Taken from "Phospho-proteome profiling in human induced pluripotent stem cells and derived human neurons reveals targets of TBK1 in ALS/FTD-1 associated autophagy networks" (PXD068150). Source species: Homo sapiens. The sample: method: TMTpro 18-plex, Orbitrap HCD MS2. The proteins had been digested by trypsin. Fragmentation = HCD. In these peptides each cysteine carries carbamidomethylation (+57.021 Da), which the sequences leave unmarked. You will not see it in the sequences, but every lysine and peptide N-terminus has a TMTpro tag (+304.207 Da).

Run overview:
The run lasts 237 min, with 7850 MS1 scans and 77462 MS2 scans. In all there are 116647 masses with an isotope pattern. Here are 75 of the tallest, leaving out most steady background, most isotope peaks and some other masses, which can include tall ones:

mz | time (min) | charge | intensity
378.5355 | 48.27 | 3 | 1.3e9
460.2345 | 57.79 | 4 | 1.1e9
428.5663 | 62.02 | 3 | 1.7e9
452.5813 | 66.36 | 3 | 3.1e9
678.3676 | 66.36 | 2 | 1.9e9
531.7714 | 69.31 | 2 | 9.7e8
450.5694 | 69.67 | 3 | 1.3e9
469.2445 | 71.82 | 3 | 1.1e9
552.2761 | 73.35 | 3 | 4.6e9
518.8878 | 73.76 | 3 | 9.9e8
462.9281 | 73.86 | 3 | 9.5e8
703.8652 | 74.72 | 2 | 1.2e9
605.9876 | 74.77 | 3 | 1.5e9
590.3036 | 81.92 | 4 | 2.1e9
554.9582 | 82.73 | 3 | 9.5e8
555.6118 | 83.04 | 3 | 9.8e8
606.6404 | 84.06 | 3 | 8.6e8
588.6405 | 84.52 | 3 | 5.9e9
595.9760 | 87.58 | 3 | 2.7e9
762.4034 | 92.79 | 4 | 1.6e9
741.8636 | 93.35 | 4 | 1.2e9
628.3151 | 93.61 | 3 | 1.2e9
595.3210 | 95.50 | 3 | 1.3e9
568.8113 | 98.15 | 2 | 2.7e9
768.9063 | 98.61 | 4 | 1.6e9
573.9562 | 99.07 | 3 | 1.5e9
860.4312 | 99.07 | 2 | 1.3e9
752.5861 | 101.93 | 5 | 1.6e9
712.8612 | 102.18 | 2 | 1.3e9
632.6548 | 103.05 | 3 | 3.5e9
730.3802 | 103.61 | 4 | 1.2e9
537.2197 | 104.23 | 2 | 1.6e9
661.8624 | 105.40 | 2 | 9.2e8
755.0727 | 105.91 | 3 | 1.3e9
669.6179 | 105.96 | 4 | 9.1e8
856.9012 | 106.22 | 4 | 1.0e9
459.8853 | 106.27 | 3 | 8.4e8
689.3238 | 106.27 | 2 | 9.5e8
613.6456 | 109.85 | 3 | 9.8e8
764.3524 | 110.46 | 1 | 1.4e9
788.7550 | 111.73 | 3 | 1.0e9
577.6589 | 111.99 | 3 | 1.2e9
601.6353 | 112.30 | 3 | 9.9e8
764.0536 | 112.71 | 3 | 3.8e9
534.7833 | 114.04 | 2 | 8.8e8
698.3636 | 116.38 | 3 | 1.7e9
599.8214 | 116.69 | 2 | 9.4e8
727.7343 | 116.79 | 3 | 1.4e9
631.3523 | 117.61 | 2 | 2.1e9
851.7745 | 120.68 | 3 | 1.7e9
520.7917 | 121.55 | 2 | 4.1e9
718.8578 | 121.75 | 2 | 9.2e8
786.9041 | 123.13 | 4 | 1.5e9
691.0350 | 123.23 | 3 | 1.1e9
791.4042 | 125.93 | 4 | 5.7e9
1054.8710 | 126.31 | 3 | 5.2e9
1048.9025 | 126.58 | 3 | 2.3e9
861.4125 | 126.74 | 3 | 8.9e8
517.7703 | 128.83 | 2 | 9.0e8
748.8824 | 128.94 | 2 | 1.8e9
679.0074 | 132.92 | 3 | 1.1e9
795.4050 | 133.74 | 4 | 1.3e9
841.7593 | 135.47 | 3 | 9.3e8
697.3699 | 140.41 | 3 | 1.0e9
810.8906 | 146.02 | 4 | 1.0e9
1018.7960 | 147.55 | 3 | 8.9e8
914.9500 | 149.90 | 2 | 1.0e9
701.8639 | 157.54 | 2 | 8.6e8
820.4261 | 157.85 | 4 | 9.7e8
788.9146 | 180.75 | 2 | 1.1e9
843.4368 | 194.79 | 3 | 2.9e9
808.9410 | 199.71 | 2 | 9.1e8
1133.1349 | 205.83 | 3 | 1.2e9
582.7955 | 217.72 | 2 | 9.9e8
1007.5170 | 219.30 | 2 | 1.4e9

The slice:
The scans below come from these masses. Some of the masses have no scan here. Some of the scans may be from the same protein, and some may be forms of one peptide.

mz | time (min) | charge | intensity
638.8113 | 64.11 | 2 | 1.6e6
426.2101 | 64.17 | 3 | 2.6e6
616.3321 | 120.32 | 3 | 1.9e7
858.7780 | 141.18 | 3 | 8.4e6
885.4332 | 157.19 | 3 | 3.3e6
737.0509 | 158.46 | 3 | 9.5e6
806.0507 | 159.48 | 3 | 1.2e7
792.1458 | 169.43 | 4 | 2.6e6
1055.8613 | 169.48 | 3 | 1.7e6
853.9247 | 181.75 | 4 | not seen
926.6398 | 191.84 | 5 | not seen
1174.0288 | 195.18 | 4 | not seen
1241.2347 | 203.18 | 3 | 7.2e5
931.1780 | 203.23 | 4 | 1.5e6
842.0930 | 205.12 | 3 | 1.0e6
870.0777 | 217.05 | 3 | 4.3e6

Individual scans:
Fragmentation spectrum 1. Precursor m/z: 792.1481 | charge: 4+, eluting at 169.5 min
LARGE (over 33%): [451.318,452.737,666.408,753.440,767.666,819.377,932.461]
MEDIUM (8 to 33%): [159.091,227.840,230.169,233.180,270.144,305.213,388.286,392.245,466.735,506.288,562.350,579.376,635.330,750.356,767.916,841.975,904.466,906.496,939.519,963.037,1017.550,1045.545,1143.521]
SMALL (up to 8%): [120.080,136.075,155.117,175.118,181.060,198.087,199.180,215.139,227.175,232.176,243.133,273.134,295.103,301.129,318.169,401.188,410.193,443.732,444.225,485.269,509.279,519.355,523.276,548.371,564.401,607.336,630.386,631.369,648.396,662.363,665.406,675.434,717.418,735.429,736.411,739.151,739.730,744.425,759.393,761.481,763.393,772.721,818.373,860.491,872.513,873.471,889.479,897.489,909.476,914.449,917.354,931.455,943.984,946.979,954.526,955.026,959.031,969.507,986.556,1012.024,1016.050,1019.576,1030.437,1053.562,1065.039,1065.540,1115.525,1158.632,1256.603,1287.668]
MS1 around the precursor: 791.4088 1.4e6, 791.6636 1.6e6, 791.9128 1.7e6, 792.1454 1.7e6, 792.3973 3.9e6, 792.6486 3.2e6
Leading candidate: SNEDS(+79.97)LILEKS(+79.97)QNWSSQK (prob. 99%)
Fragment matches: 159.091 Imm-W; 199.180 internal LI-CO; 215.139 internal LE-CO; 227.175 internal LI; 243.133 internal LE; 273.134 internal NW-CO; 301.129 internal NW; 305.213 whole tag; 392.245 b1; 451.318 y1; 506.288 b2; 562.350 y2-NH3; 579.376 y2; 607.336 a3; 635.330 b3; 648.396 y3-H2O; 666.408 y3; 675.434 internal LEK; 735.429 y4-H2O; 736.411 y4-NH3; 750.356 b4; 753.440 y4; 819.377 b5-H3PO4; 841.975 y9-H3PO4++; 860.491 b10-H3PO4++; 906.496 y10-H3PO4++; 909.476 b10++; 917.354 b5; 932.461 b6-H3PO4; 939.519 y5; 943.984 b11-H3PO4++; 946.979 y10-NH3++; 963.037 y11-H3PO4++; 1012.024 y11++; 1019.576 y12-H3PO4++; 1030.437 b6; 1045.545 b7-H3PO4; 1053.562 y6; 1065.039 b13-H3PO4++; 1065.540 b13-H3PO4++ isotope; 1115.525 a7; 1143.521 b7; 1158.632 b8-H3PO4; 1256.603 b8; 1287.668 b9-H3PO4

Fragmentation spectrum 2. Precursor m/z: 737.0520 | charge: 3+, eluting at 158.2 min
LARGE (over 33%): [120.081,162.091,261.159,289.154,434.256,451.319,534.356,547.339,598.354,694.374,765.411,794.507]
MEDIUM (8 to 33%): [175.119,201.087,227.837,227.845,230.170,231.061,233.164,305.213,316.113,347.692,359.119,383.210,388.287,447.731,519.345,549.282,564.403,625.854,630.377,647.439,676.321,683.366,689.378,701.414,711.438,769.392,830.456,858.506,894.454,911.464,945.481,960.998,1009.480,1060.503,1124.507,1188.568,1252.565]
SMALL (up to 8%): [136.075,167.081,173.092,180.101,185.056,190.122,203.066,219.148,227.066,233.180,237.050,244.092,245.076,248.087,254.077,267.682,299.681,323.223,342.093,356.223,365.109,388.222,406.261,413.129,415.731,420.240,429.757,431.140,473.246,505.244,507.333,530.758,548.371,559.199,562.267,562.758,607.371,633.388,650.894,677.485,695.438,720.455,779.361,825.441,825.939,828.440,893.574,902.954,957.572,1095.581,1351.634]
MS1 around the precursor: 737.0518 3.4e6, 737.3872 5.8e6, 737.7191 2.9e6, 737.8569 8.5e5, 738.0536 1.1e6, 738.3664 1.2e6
Leading candidate: EIM(+15.99)AEDDQVFLM(+15.99)K (prob. 99%)
Fragment matches: 120.081 Imm-F; 267.682 y2-CH4SO++; 299.681 y2++; 305.213 whole tag; 316.113 internal AED; 356.223 y3++; 359.119 internal DDQ; 406.261 a1; 429.757 y4++; 431.140 internal AEDD; 434.256 b1; 451.319 y1; 519.345 a2; 534.356 y2-CH4SO; 547.339 b2; 598.354 y2; 630.377 b3-CH4SO; 647.439 y3-CH4SO; 694.374 b3; 701.414 b4-CH4SO; 711.438 y3; 765.411 b4; 794.507 y4-CH4SO; 830.456 b5-CH4SO; 858.506 y4; 893.574 y5-CH4SO; 894.454 b5; 945.481 b6-CH4SO; 957.572 y5; 1009.480 b6; 1060.503 b7-CH4SO; 1124.507 b7; 1188.568 b8-CH4SO; 1252.565 b8; 1351.634 b9

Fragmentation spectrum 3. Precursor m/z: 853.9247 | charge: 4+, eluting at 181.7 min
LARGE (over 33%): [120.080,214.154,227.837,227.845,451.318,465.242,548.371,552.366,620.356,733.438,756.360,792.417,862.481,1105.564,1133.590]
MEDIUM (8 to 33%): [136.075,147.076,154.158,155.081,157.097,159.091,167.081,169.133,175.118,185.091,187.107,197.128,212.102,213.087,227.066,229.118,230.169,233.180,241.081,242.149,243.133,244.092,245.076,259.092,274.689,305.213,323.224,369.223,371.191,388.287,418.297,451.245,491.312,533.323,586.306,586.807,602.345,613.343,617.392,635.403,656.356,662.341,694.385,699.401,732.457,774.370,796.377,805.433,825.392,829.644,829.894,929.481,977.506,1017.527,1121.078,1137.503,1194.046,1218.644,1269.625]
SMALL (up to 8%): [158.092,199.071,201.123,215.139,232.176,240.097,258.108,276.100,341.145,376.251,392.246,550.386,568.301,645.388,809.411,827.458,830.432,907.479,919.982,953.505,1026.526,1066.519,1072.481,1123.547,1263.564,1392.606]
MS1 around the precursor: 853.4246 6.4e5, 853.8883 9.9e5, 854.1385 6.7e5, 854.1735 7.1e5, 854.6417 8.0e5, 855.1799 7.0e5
Leading candidate: IDSLEDQIEEFSKDT(+79.97)M(+15.99)QM(+15.99)TK (prob. 65%) / IDSLEDQIEEFS(+79.97)KDTM(+15.99)QM(+15.99)TK (prob. 35%)
Fragment matches, taking the likeliest candidate: 120.080 Imm-F; 305.213 whole tag; 371.191 internal QIE; 418.297 b1; 451.318 y1; 533.323 b2; 552.366 y2; 602.345 b3-H2O; 620.356 b3; 635.403 y3-CH4SO; 699.401 y3; 733.438 b4; 827.458 y4; 862.481 b5; 919.982 y10-H3PO4++; 977.506 b6; 1105.564 b7; 1121.078 b14-NH3++; 1137.503 y6-H2O; 1218.644 b8

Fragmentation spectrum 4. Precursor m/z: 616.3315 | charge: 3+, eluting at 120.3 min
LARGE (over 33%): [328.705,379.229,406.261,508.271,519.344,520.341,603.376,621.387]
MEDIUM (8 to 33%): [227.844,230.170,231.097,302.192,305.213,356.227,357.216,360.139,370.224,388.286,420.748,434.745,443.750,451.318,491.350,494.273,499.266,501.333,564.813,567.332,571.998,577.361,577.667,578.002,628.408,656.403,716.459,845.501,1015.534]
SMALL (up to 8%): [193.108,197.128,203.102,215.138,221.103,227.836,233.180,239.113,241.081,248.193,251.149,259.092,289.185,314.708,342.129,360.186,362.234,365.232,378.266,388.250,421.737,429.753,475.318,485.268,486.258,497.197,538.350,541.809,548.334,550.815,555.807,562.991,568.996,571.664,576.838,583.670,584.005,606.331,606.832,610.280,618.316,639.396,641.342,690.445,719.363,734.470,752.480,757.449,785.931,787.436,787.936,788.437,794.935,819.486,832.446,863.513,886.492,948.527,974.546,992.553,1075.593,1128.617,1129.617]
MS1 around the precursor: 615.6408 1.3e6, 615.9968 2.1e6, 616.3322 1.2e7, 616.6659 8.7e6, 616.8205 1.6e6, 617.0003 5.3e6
Leading candidate: TLHTEELTS(+79.97)K (prob. 90%) / TLHTEELT(+79.97)SK (prob. 10%)
Fragment matches, taking the likeliest candidate: 197.128 internal LT-H2O; 203.102 internal TE-CO; 215.138 internal LT; 221.103 internal HT-H2O; 231.097 internal TE; 239.113 internal HT; 241.081 internal EE-H2O; 251.149 internal LH; 259.092 internal EE; 305.213 whole tag; 328.705 b3++; 342.129 internal TEE-H2O; 360.139 internal TEE; 360.186 y3++; 370.224 b4-H2O++; 378.266 a1; 379.229 b4++; 406.261 b1; 434.745 b5-H2O++; 443.750 b5++; 451.318 y1; 491.350 a2; 497.197 internal HTEE; 499.266 b6-H2O++; 501.333 b2-H2O; 508.271 b6++; 519.344 b2; 520.341 y2-H3PO4; 555.807 b7-H2O++; 564.813 b7++; 583.670 precursor-H3PO4+++; 584.005 precursor-H3PO4+++ isotope; 606.331 b8-H2O++; 618.316 y2; 621.387 y3-H3PO4; 628.408 a3; 656.403 b3; 719.363 y3; 734.470 y4-H3PO4; 757.449 b4; 832.446 y4; 863.513 y5-H3PO4; 886.492 b5; 992.553 y6-H3PO4; 1015.534 b6; 1128.617 b7; 1129.617 b7 isotope

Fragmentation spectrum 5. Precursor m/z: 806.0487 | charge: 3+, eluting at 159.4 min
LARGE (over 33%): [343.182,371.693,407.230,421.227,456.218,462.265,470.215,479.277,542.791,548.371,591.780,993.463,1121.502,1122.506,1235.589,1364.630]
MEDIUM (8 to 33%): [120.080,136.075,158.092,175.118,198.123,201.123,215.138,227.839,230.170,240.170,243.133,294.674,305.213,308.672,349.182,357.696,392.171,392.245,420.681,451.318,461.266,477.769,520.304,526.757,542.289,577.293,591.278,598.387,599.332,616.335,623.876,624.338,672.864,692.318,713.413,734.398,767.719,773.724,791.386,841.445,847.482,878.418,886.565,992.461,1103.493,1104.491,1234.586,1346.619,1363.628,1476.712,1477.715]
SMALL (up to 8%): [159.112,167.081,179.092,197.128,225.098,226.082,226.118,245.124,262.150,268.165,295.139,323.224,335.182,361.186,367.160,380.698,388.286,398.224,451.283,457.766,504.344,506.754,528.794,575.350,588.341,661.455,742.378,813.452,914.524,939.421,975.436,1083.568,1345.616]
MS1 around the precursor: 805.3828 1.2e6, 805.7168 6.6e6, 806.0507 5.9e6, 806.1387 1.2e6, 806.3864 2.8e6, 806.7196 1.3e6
Leading candidate: SSHS(+79.97)GVLEIENSVDDLSSR isolated at M+1 (prob. 99%)
Fragment matches: 158.092 y1-NH3; 175.118 y1; 201.123 internal LS; 215.138 internal LE-CO; 225.098 internal SH; 243.133 internal LE; 245.124 y2-NH3; 262.150 y2; 305.213 whole tag; 308.672 b3++; 343.182 b4-H3PO4++; 349.182 y3; 371.693 b5-H3PO4++; 392.171 b4++; 392.245 b1; 420.681 b5++; 421.227 b6-H3PO4++; 451.283 a2; 461.266 b2-H2O; 462.265 y4; 470.215 b6++; 477.769 b7-H3PO4++; 479.277 b2; 526.757 b7++; 542.289 b8-H3PO4++; 542.791 b8-H3PO4++ isotope; 577.293 y5; 588.341 a3; 591.278 b8++; 591.780 b8++ isotope; 616.335 b3; 692.318 y6; 742.378 b5-H3PO4; 791.386 y7; 841.445 b6-H3PO4; 878.418 y8; 939.421 b6; 975.436 y9-NH3; 992.461 y9; 993.463 y9 isotope; 1083.568 b8-H3PO4; 1103.493 y10-H2O; 1104.491 y10-H2O isotope; 1121.502 y10; 1122.506 y10 isotope; 1234.586 y11; 1235.589 y11 isotope; 1345.616 y12-H2O; 1346.619 y12-H2O isotope; 1363.628 y12; 1364.630 y12 isotope; 1476.712 y13; 1477.715 y13 isotope

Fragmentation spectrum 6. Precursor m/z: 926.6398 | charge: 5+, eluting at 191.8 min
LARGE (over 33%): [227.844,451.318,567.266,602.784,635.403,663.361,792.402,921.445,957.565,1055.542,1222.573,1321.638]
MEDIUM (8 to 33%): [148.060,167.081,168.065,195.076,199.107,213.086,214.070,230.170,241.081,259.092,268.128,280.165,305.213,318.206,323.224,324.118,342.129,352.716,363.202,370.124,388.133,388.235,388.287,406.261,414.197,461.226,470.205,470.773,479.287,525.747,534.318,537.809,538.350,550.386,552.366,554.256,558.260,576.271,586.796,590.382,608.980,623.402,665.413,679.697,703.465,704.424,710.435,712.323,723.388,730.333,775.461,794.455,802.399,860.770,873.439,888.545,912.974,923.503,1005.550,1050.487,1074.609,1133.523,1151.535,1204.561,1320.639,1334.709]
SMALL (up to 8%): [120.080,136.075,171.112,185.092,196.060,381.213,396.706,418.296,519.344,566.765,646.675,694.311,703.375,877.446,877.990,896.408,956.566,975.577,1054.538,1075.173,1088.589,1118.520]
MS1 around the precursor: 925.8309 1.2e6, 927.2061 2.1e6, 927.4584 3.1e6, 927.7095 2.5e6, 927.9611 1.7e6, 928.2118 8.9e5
Leading candidate: TQEEEETAVPTSQGTGTPCLTLCLASPSKSLEMSHDE (prob. 90%)
Fragment matches: 148.060 y1; 305.213 whole tag; 370.124 internal EEE-H2O; 388.133 internal EEE; 406.261 b1; 414.197 internal PTSQ; 534.318 b2; 663.361 b3; 704.424 internal SPSK; 792.402 b4; 921.445 b5; 1050.487 b6; 1133.523 b7-H2O; 1151.535 b7; 1204.561 b8-H2O; 1222.573 b8; 1321.638 b9

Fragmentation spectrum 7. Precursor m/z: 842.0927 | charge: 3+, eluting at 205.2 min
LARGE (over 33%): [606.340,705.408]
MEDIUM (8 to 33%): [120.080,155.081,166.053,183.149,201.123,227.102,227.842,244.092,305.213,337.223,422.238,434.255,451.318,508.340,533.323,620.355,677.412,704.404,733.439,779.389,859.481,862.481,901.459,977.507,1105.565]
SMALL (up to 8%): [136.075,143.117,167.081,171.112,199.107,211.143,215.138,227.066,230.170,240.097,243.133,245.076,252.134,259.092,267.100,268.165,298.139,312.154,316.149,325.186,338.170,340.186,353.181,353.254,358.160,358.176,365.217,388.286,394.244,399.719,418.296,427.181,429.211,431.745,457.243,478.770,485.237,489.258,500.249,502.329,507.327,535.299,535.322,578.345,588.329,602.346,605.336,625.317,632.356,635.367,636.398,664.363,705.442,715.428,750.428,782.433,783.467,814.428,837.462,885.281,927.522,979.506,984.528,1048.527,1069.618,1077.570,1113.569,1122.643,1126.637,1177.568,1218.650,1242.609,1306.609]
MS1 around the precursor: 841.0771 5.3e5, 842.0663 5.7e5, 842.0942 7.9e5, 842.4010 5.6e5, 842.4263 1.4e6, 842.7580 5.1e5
Leading candidate: IDSLEDQIEEFSKDTM(+15.99) (prob. 99%)
Fragment matches: 120.080 Imm-F; 166.053 y1; 267.100 y2; 298.139 internal DSL-H2O; 305.213 whole tag; 316.149 internal DSL; 358.160 internal LED; 418.296 b1; 533.323 b2; 602.346 b3-H2O; 620.355 b3; 635.367 internal SKD; 705.442 a4; 715.428 b4-H2O; 733.439 b4; 750.428 y4-CH4SO; 782.433 internal FSKD; 814.428 y4; 837.462 y5-CH4SO; 862.481 b5; 901.459 y5; 977.507 b6; 984.528 y6-CH4SO; 1048.527 y6; 1077.570 a7; 1105.565 b7; 1113.569 y7-CH4SO; 1177.568 y7; 1218.650 b8; 1242.609 y8-CH4SO; 1306.609 y8

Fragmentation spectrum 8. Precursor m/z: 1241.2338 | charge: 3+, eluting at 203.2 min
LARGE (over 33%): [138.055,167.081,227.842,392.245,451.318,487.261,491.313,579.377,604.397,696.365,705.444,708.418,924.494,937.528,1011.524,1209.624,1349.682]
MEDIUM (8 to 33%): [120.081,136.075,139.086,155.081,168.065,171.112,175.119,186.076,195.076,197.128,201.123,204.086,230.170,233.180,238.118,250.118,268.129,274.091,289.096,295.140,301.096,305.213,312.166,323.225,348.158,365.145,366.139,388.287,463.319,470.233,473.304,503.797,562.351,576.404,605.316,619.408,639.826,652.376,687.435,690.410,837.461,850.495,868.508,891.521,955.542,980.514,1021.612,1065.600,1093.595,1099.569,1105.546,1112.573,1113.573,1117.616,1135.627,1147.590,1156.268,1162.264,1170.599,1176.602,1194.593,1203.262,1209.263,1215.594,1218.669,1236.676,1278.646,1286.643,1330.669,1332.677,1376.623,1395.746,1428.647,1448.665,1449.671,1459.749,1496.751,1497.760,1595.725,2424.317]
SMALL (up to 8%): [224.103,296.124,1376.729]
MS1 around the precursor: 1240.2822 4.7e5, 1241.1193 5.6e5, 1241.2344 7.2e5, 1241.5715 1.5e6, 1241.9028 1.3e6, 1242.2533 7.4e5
Leading candidate: SVITYS(+79.97)PTTGTCQM(+15.99)SLFAS(+79.97)PTSSEEQK (prob. 85%) / SVITYSPT(+79.97)TGTCQM(+15.99)SLFAS(+79.97)PTSSEEQK (prob. 10%)
Fragment matches, taking the likeliest candidate: 120.081 Imm-F; 136.075 Imm-Y; 201.123 internal SL; 289.096 internal CQ; 305.213 whole tag; 348.158 internal M(+15.99)SL; 392.245 b1; 451.318 y1; 463.319 a2; 473.304 b2-H2O; 491.313 b2; 562.351 y2-NH3; 576.404 a3; 579.377 y2; 604.397 b3; 605.316 y8++; 639.826 y9-H3PO4++; 687.435 b4-H2O; 690.410 y3-H2O; 705.444 b4; 708.418 y3; 837.461 y4; 850.495 b5-H2O; 868.508 b5; 924.494 y5; 937.528 b6-H3PO4; 1011.524 y6; 1112.573 y7; 1113.573 y7 isotope; 1135.627 b8-H3PO4; 1209.624 y8; 1215.594 b8-H2O; 1236.676 b9-H3PO4; 1278.646 y9-H3PO4; 1349.682 y10-H3PO4; 1376.623 y9; 1496.751 y11-H3PO4; 1497.760 y11-H3PO4 isotope

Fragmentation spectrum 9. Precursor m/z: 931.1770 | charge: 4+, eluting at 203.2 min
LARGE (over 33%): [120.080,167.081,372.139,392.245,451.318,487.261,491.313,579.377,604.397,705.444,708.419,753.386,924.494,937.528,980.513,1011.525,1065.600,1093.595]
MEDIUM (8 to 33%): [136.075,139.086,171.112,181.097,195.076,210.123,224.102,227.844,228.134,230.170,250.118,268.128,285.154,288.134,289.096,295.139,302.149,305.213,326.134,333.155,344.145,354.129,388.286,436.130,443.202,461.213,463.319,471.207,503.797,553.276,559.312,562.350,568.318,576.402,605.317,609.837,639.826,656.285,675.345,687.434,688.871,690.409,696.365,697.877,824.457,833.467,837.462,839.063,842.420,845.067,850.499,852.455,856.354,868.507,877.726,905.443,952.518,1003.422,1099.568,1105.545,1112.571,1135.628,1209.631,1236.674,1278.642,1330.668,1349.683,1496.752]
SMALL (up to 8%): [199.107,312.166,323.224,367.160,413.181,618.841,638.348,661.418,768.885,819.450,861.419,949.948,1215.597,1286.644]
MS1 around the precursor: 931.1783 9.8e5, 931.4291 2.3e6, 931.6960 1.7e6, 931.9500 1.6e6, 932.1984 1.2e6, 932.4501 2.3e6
The same neutral mass as scan 8, at another charge and at about the same time. The peaks in common include that scan's y2, y3, y4, y5, y6, y7, y8 and y8++.
Leading candidate: SVITYS(+79.97)PTTGTCQM(+15.99)SLFAS(+79.97)PTSSEEQK (prob. 98%)
Fragment matches: 120.080 Imm-F; 136.075 Imm-Y; 171.112 internal PT-CO; 181.097 internal PT-H2O; 199.107 internal PT; 289.096 internal CQ; 305.213 whole tag; 392.245 b1; 436.130 internal CQM(+15.99); 451.318 y1; 463.319 a2; 491.313 b2; 562.350 y2-NH3; 576.402 a3; 579.377 y2; 604.397 b3; 605.317 y8++; 639.826 y9-H3PO4++; 675.345 y10-H3PO4++; 687.434 b4-H2O; 690.409 y3-H2O; 705.444 b4; 708.419 y3; 819.450 y4-H2O; 837.462 y4; 850.499 b5-H2O; 868.507 b5; 924.494 y5; 937.528 b6-H3PO4; 1011.525 y6; 1112.571 y7; 1135.628 b8-H3PO4; 1209.631 y8; 1215.597 b8-H2O; 1236.674 b9-H3PO4; 1278.642 y9-H3PO4; 1349.683 y10-H3PO4; 1496.752 y11-H3PO4

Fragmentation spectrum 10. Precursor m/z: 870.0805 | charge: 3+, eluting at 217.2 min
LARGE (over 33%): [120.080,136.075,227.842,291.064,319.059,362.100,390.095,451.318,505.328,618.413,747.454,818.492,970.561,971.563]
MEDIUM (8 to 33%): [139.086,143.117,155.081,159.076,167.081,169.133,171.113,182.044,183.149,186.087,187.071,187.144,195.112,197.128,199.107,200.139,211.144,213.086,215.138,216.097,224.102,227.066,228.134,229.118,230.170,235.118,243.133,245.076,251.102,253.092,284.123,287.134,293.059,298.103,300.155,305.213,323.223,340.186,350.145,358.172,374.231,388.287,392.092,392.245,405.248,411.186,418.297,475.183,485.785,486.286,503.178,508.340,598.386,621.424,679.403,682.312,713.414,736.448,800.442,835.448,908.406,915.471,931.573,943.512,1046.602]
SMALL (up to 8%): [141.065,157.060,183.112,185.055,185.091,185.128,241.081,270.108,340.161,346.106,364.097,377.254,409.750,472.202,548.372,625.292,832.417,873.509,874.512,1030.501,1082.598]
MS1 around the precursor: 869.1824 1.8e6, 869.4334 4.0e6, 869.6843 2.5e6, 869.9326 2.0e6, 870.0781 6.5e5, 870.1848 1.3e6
Leading candidate: SLLEALDYDS(+79.97)SDDSDFK (prob. 40%) / SLLEALDYDSS(+79.97)DDSDFK (prob. 30%) / SLLEALDY(+79.97)DSSDDSDFK (prob. 30%)
Fragment matches, taking the likeliest candidate: 120.080 Imm-F; 136.075 Imm-Y; 300.155 internal ALD; 305.213 whole tag; 392.245 b1; 451.318 y1; 505.328 b2; 598.386 y2; 618.413 b3; 713.414 y3; 747.454 b4; 800.442 y4; 818.492 b5; 915.471 y5; 931.573 b6; 1030.501 y6; 1046.602 b7

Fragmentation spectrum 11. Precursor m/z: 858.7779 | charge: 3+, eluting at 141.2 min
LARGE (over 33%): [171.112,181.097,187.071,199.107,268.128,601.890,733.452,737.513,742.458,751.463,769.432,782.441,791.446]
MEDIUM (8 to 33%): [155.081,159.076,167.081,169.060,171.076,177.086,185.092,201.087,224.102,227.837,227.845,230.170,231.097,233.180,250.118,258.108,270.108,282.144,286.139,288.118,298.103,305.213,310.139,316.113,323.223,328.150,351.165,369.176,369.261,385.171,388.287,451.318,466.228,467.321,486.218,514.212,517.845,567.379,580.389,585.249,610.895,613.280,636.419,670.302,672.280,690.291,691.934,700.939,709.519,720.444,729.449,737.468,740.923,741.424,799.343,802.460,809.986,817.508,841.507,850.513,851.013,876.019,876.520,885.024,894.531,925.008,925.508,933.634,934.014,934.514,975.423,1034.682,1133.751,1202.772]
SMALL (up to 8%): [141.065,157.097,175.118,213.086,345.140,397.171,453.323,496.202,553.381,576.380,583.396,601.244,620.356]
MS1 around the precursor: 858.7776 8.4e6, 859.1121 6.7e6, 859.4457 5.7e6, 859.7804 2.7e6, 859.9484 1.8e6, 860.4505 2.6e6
Leading candidate: KPVTVS(+79.97)PTTPTSPTEGEAS (prob. 95%)
Fragment matches: 159.076 y2-H2O; 177.086 y2; 258.108 internal GEA; 268.128 internal PTS-H2O; 286.139 internal PTS; 288.118 y3-H2O; 298.103 internal EGE-H2O; 305.213 whole tag; 310.139 internal PTE-H2O; 316.113 internal EGE; 328.150 internal PTE; 345.140 y4-H2O; 369.261 b1++; 385.171 internal PTEG; 467.321 b3++; 514.212 internal PTEGE; 517.845 b4++; 567.379 b5++; 585.249 internal PTEGEA; 601.890 b6-H3PO4++; 613.280 internal PTSPTE; 672.280 y7-H2O; 690.291 y7; 700.939 b8-H3PO4++; 709.519 a1; 737.513 b1; 740.923 b8-H2O++; 741.424 b8-H2O++ isotope; 751.463 b9-H3PO4++; 791.446 b9-H2O++; 850.513 b11-H3PO4++; 851.013 b11-H3PO4++ isotope; 933.634 b3; 934.014 b12-H2O++; 934.514 b12-H2O++ isotope; 975.423 y10; 1034.682 b4; 1133.751 b5; 1202.772 b6-H3PO4

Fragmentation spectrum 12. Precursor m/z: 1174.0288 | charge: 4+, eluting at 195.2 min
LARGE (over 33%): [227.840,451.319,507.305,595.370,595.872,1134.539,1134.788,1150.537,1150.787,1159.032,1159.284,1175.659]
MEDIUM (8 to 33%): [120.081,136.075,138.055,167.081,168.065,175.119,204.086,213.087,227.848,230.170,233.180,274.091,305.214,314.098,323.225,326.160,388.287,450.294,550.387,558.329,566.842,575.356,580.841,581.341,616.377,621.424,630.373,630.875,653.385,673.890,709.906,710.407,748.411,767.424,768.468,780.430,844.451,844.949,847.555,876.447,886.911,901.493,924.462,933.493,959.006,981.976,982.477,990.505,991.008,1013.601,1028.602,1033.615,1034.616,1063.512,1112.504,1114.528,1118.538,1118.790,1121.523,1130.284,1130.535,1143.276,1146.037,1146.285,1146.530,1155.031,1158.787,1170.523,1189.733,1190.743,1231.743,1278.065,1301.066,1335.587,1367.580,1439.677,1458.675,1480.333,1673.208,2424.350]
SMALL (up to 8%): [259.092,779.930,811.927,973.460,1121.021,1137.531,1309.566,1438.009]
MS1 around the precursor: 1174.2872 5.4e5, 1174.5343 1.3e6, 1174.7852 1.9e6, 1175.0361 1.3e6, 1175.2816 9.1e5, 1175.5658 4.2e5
Leading candidate: NRPLLDFVSM(+15.99)EELNDM(+15.99)DDYDS(+79.97)EDDNDWRPTVVK (prob. 55%) / NRPLLDFVSM(+15.99)EELNDM(+15.99)DDY(+79.97)DSEDDNDWRPTVVK (prob. 35%)
Fragment matches, taking the likeliest candidate: 120.081 Imm-F; 136.075 Imm-Y; 305.214 whole tag; 451.319 y1; 507.305 b6++; 550.387 y2; 558.329 b2-NH3; 575.356 b2; 580.841 b7++; 581.341 b7++ isotope; 595.370 y7++; 595.872 y7++ isotope; 630.373 b8++; 673.890 b9++; 709.906 y9++; 767.424 y10++; 768.468 b4-NH3; 811.927 b11++; 847.555 y5; 876.447 b12++; 1013.601 b6; 1189.733 y7; 1190.743 y7 isotope

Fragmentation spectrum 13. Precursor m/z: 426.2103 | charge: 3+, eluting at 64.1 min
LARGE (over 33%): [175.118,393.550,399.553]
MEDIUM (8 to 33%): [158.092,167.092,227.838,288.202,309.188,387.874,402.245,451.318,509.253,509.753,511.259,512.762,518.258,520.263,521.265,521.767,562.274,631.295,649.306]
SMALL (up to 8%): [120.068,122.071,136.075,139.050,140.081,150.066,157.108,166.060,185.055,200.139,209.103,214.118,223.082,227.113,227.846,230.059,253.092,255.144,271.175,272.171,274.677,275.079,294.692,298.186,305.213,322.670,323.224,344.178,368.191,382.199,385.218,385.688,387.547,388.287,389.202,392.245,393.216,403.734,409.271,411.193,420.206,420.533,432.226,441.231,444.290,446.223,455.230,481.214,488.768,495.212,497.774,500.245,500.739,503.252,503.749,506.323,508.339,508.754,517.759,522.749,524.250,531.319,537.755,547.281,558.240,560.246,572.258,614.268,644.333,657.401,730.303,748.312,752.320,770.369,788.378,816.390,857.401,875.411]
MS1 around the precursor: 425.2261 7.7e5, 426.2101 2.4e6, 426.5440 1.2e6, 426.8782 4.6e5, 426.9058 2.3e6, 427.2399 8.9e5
Leading candidate: SRS(+79.97)CNIR (prob. 98%)
Fragment matches: 157.108 y1-H2O; 158.092 y1-NH3; 175.118 y1; 271.175 y2-NH3; 274.677 b2++; 288.202 y2; 305.213 whole tag; 309.188 b3-H3PO4++; 385.218 y3-NH3; 389.202 b4-H3PO4++; 392.245 b1; 393.550 precursor-H3PO4+++; 402.245 y3; 420.206 precursor-H2O+++; 420.533 precursor-NH3+++; 446.223 b5-H3PO4++; 495.212 b5++; 531.319 b2-NH3; 562.274 y4; 631.295 y5-H3PO4

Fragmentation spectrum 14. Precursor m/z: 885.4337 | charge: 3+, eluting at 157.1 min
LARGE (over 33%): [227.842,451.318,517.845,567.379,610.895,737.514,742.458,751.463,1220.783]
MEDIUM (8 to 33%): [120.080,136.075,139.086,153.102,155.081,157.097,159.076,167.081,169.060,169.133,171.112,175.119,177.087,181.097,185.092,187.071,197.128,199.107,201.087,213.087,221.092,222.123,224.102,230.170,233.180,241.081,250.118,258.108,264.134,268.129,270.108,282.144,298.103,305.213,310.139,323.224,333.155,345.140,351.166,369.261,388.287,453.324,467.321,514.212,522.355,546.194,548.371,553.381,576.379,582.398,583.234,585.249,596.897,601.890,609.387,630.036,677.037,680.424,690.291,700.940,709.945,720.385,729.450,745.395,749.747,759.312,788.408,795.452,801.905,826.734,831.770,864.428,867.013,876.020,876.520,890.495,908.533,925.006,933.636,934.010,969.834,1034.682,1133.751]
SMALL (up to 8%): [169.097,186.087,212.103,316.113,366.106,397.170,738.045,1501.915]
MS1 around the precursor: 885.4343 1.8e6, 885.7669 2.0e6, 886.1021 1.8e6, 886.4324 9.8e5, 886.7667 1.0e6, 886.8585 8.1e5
Compared with scan 11, the neutral mass is about 79.97 Da heavier. Recurring here: that scan's b3, b3++, b4, b4++, b5, b5++, y2 and y7.
Leading candidate: KPVTVSPTT(+79.97)PTS(+79.97)PTEGEAS (prob. 55%) / KPVTVSPTT(+79.97)PT(+79.97)SPTEGEAS (prob. 30%) / KPVTVSPT(+79.97)TPTS(+79.97)PTEGEAS (prob. 5%)
Fragment matches, taking the likeliest candidate: 159.076 y2-H2O; 177.087 y2; 258.108 internal GEA; 298.103 internal EGE-H2O; 305.213 whole tag; 316.113 internal EGE; 345.140 y4-H2O; 366.106 internal PTS(+79.97); 369.261 b1++; 467.321 b3++; 514.212 internal PTEGE; 517.845 b4++; 567.379 b5++; 585.249 internal PTEGEA; 601.890 b6-H2O++; 610.895 b6++; 690.291 y7; 700.940 b8-H2O++; 709.945 b8++; 737.514 b1; 751.463 b9-H3PO4++; 759.312 y8-H3PO4; 890.495 b11-H2O++; 933.636 b3; 934.010 b12-H3PO4++; 1034.682 b4; 1133.751 b5; 1220.783 b6; 1501.915 b9-H3PO4

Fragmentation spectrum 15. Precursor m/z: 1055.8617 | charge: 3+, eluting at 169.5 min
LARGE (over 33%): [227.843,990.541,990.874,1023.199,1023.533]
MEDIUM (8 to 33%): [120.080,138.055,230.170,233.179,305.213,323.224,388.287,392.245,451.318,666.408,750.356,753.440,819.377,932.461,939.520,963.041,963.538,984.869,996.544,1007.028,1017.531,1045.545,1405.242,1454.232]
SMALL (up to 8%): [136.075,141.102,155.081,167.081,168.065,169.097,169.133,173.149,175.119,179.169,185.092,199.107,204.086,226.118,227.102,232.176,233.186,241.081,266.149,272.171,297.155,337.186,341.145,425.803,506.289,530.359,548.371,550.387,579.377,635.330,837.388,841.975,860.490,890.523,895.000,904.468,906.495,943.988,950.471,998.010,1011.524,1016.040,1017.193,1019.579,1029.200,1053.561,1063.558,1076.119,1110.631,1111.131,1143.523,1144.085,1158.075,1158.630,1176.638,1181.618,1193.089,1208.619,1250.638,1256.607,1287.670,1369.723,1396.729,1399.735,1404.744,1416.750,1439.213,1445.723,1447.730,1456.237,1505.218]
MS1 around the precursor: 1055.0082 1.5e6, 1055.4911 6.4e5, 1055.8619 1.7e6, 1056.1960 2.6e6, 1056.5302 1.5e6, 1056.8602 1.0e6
Same neutral mass as scan 1, in a different charge state and at about the same time. Shared peaks include that scan's b7, b8, y1, y2, y3, y4, y5 and y6.
Leading candidate: SNEDS(+79.97)LILEKS(+79.97)QNWSSQK (prob. 99%)
Fragment matches: 305.213 whole tag; 392.245 b1; 451.318 y1; 506.289 b2; 579.377 y2; 635.330 b3; 666.408 y3; 750.356 b4; 753.440 y4; 819.377 b5-H3PO4; 841.975 y9-H3PO4++; 860.490 b10-H3PO4++; 906.495 y10-H3PO4++; 932.461 b6-H3PO4; 939.520 y5; 943.988 b11-H3PO4++; 963.041 y11-H3PO4++; 963.538 y11-H3PO4++ isotope; 1019.579 y12-H3PO4++; 1023.199 precursor-H3PO4+++; 1023.533 precursor-H3PO4+++ isotope; 1045.545 b7-H3PO4; 1053.561 y6; 1076.119 y13-H3PO4++; 1143.523 b7; 1158.075 b14-H3PO4++; 1158.630 b8-H3PO4; 1181.618 y7; 1208.619 y14++; 1250.638 y8-H3PO4; 1256.607 b8; 1287.670 b9-H3PO4

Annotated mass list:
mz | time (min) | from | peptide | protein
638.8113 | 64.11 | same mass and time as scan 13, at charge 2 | SRS(+79.97)CNIR | L1TD1
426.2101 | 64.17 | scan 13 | SRS(+79.97)CNIR | L1TD1
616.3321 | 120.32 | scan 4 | TLHTEELTS(+79.97)K (site uncertain) | L1TD1
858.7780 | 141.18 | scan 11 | KPVTVS(+79.97)PTTPTSPTEGEAS | DYNC1LI1
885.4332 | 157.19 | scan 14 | KPVTVSPTT(+79.97)PTS(+79.97)PTEGEAS (site uncertain) | DYNC1LI1
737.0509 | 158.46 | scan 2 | EIM(+15.99)AEDDQVFLM(+15.99)K | DYNC1LI1
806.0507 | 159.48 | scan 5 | SSHS(+79.97)GVLEIENSVDDLSSR isolated at M+1 | L1TD1
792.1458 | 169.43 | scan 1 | SNEDS(+79.97)LILEKS(+79.97)QNWSSQK | PHF14
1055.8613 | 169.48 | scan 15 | SNEDS(+79.97)LILEKS(+79.97)QNWSSQK | PHF14
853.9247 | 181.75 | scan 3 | IDSLEDQIEEFSKDT(+79.97)M(+15.99)QM(+15.99)TK (site uncertain) | L1TD1
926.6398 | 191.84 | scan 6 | TQEEEETAVPTSQGTGTPCLTLCLASPSKSLEMSHDE | L1TD1
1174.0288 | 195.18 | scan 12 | NRPLLDFVSM(+15.99)EELNDM(+15.99)DDYDS(+79.97)EDDNDWRPTVVK (site uncertain) | PHF14
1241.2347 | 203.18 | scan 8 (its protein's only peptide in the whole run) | SVITYS(+79.97)PTTGTCQM(+15.99)SLFAS(+79.97)PTSSEEQK (site uncertain) | ITGB3BP (rests on one peptide)
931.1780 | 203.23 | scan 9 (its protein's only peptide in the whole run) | SVITYS(+79.97)PTTGTCQM(+15.99)SLFAS(+79.97)PTSSEEQK | ITGB3BP (rests on one peptide)
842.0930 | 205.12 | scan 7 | IDSLEDQIEEFSKDTM(+15.99) | L1TD1
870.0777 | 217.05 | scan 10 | SLLEALDYDS(+79.97)SDDSDFK (site uncertain) | PHF14

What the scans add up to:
- Scans 1, 10, 12 and 15: 3 peptides of PHD finger protein 14 (PHF14, O94880). These scans cover residues 16-32, 188-220 and 298-315 of its 948 residues.
- Scans 2, 11 and 14: 2 peptides of Cytoplasmic dynein 1 light intermediate chain 1 (DYNC1LI1, Q9Y6G9). These scans cover residues 366-378 and 505-523 of its 523 residues.
- Scans 3, 4, 5, 6, 7 and 13: 6 peptides of LINE-1 type transposase domain-containing protein 1 (L1TD1, Q5T7N2). These scans cover residues 532-568, 596-605, 637-655, 663-682 and 697-703 of its 865 residues.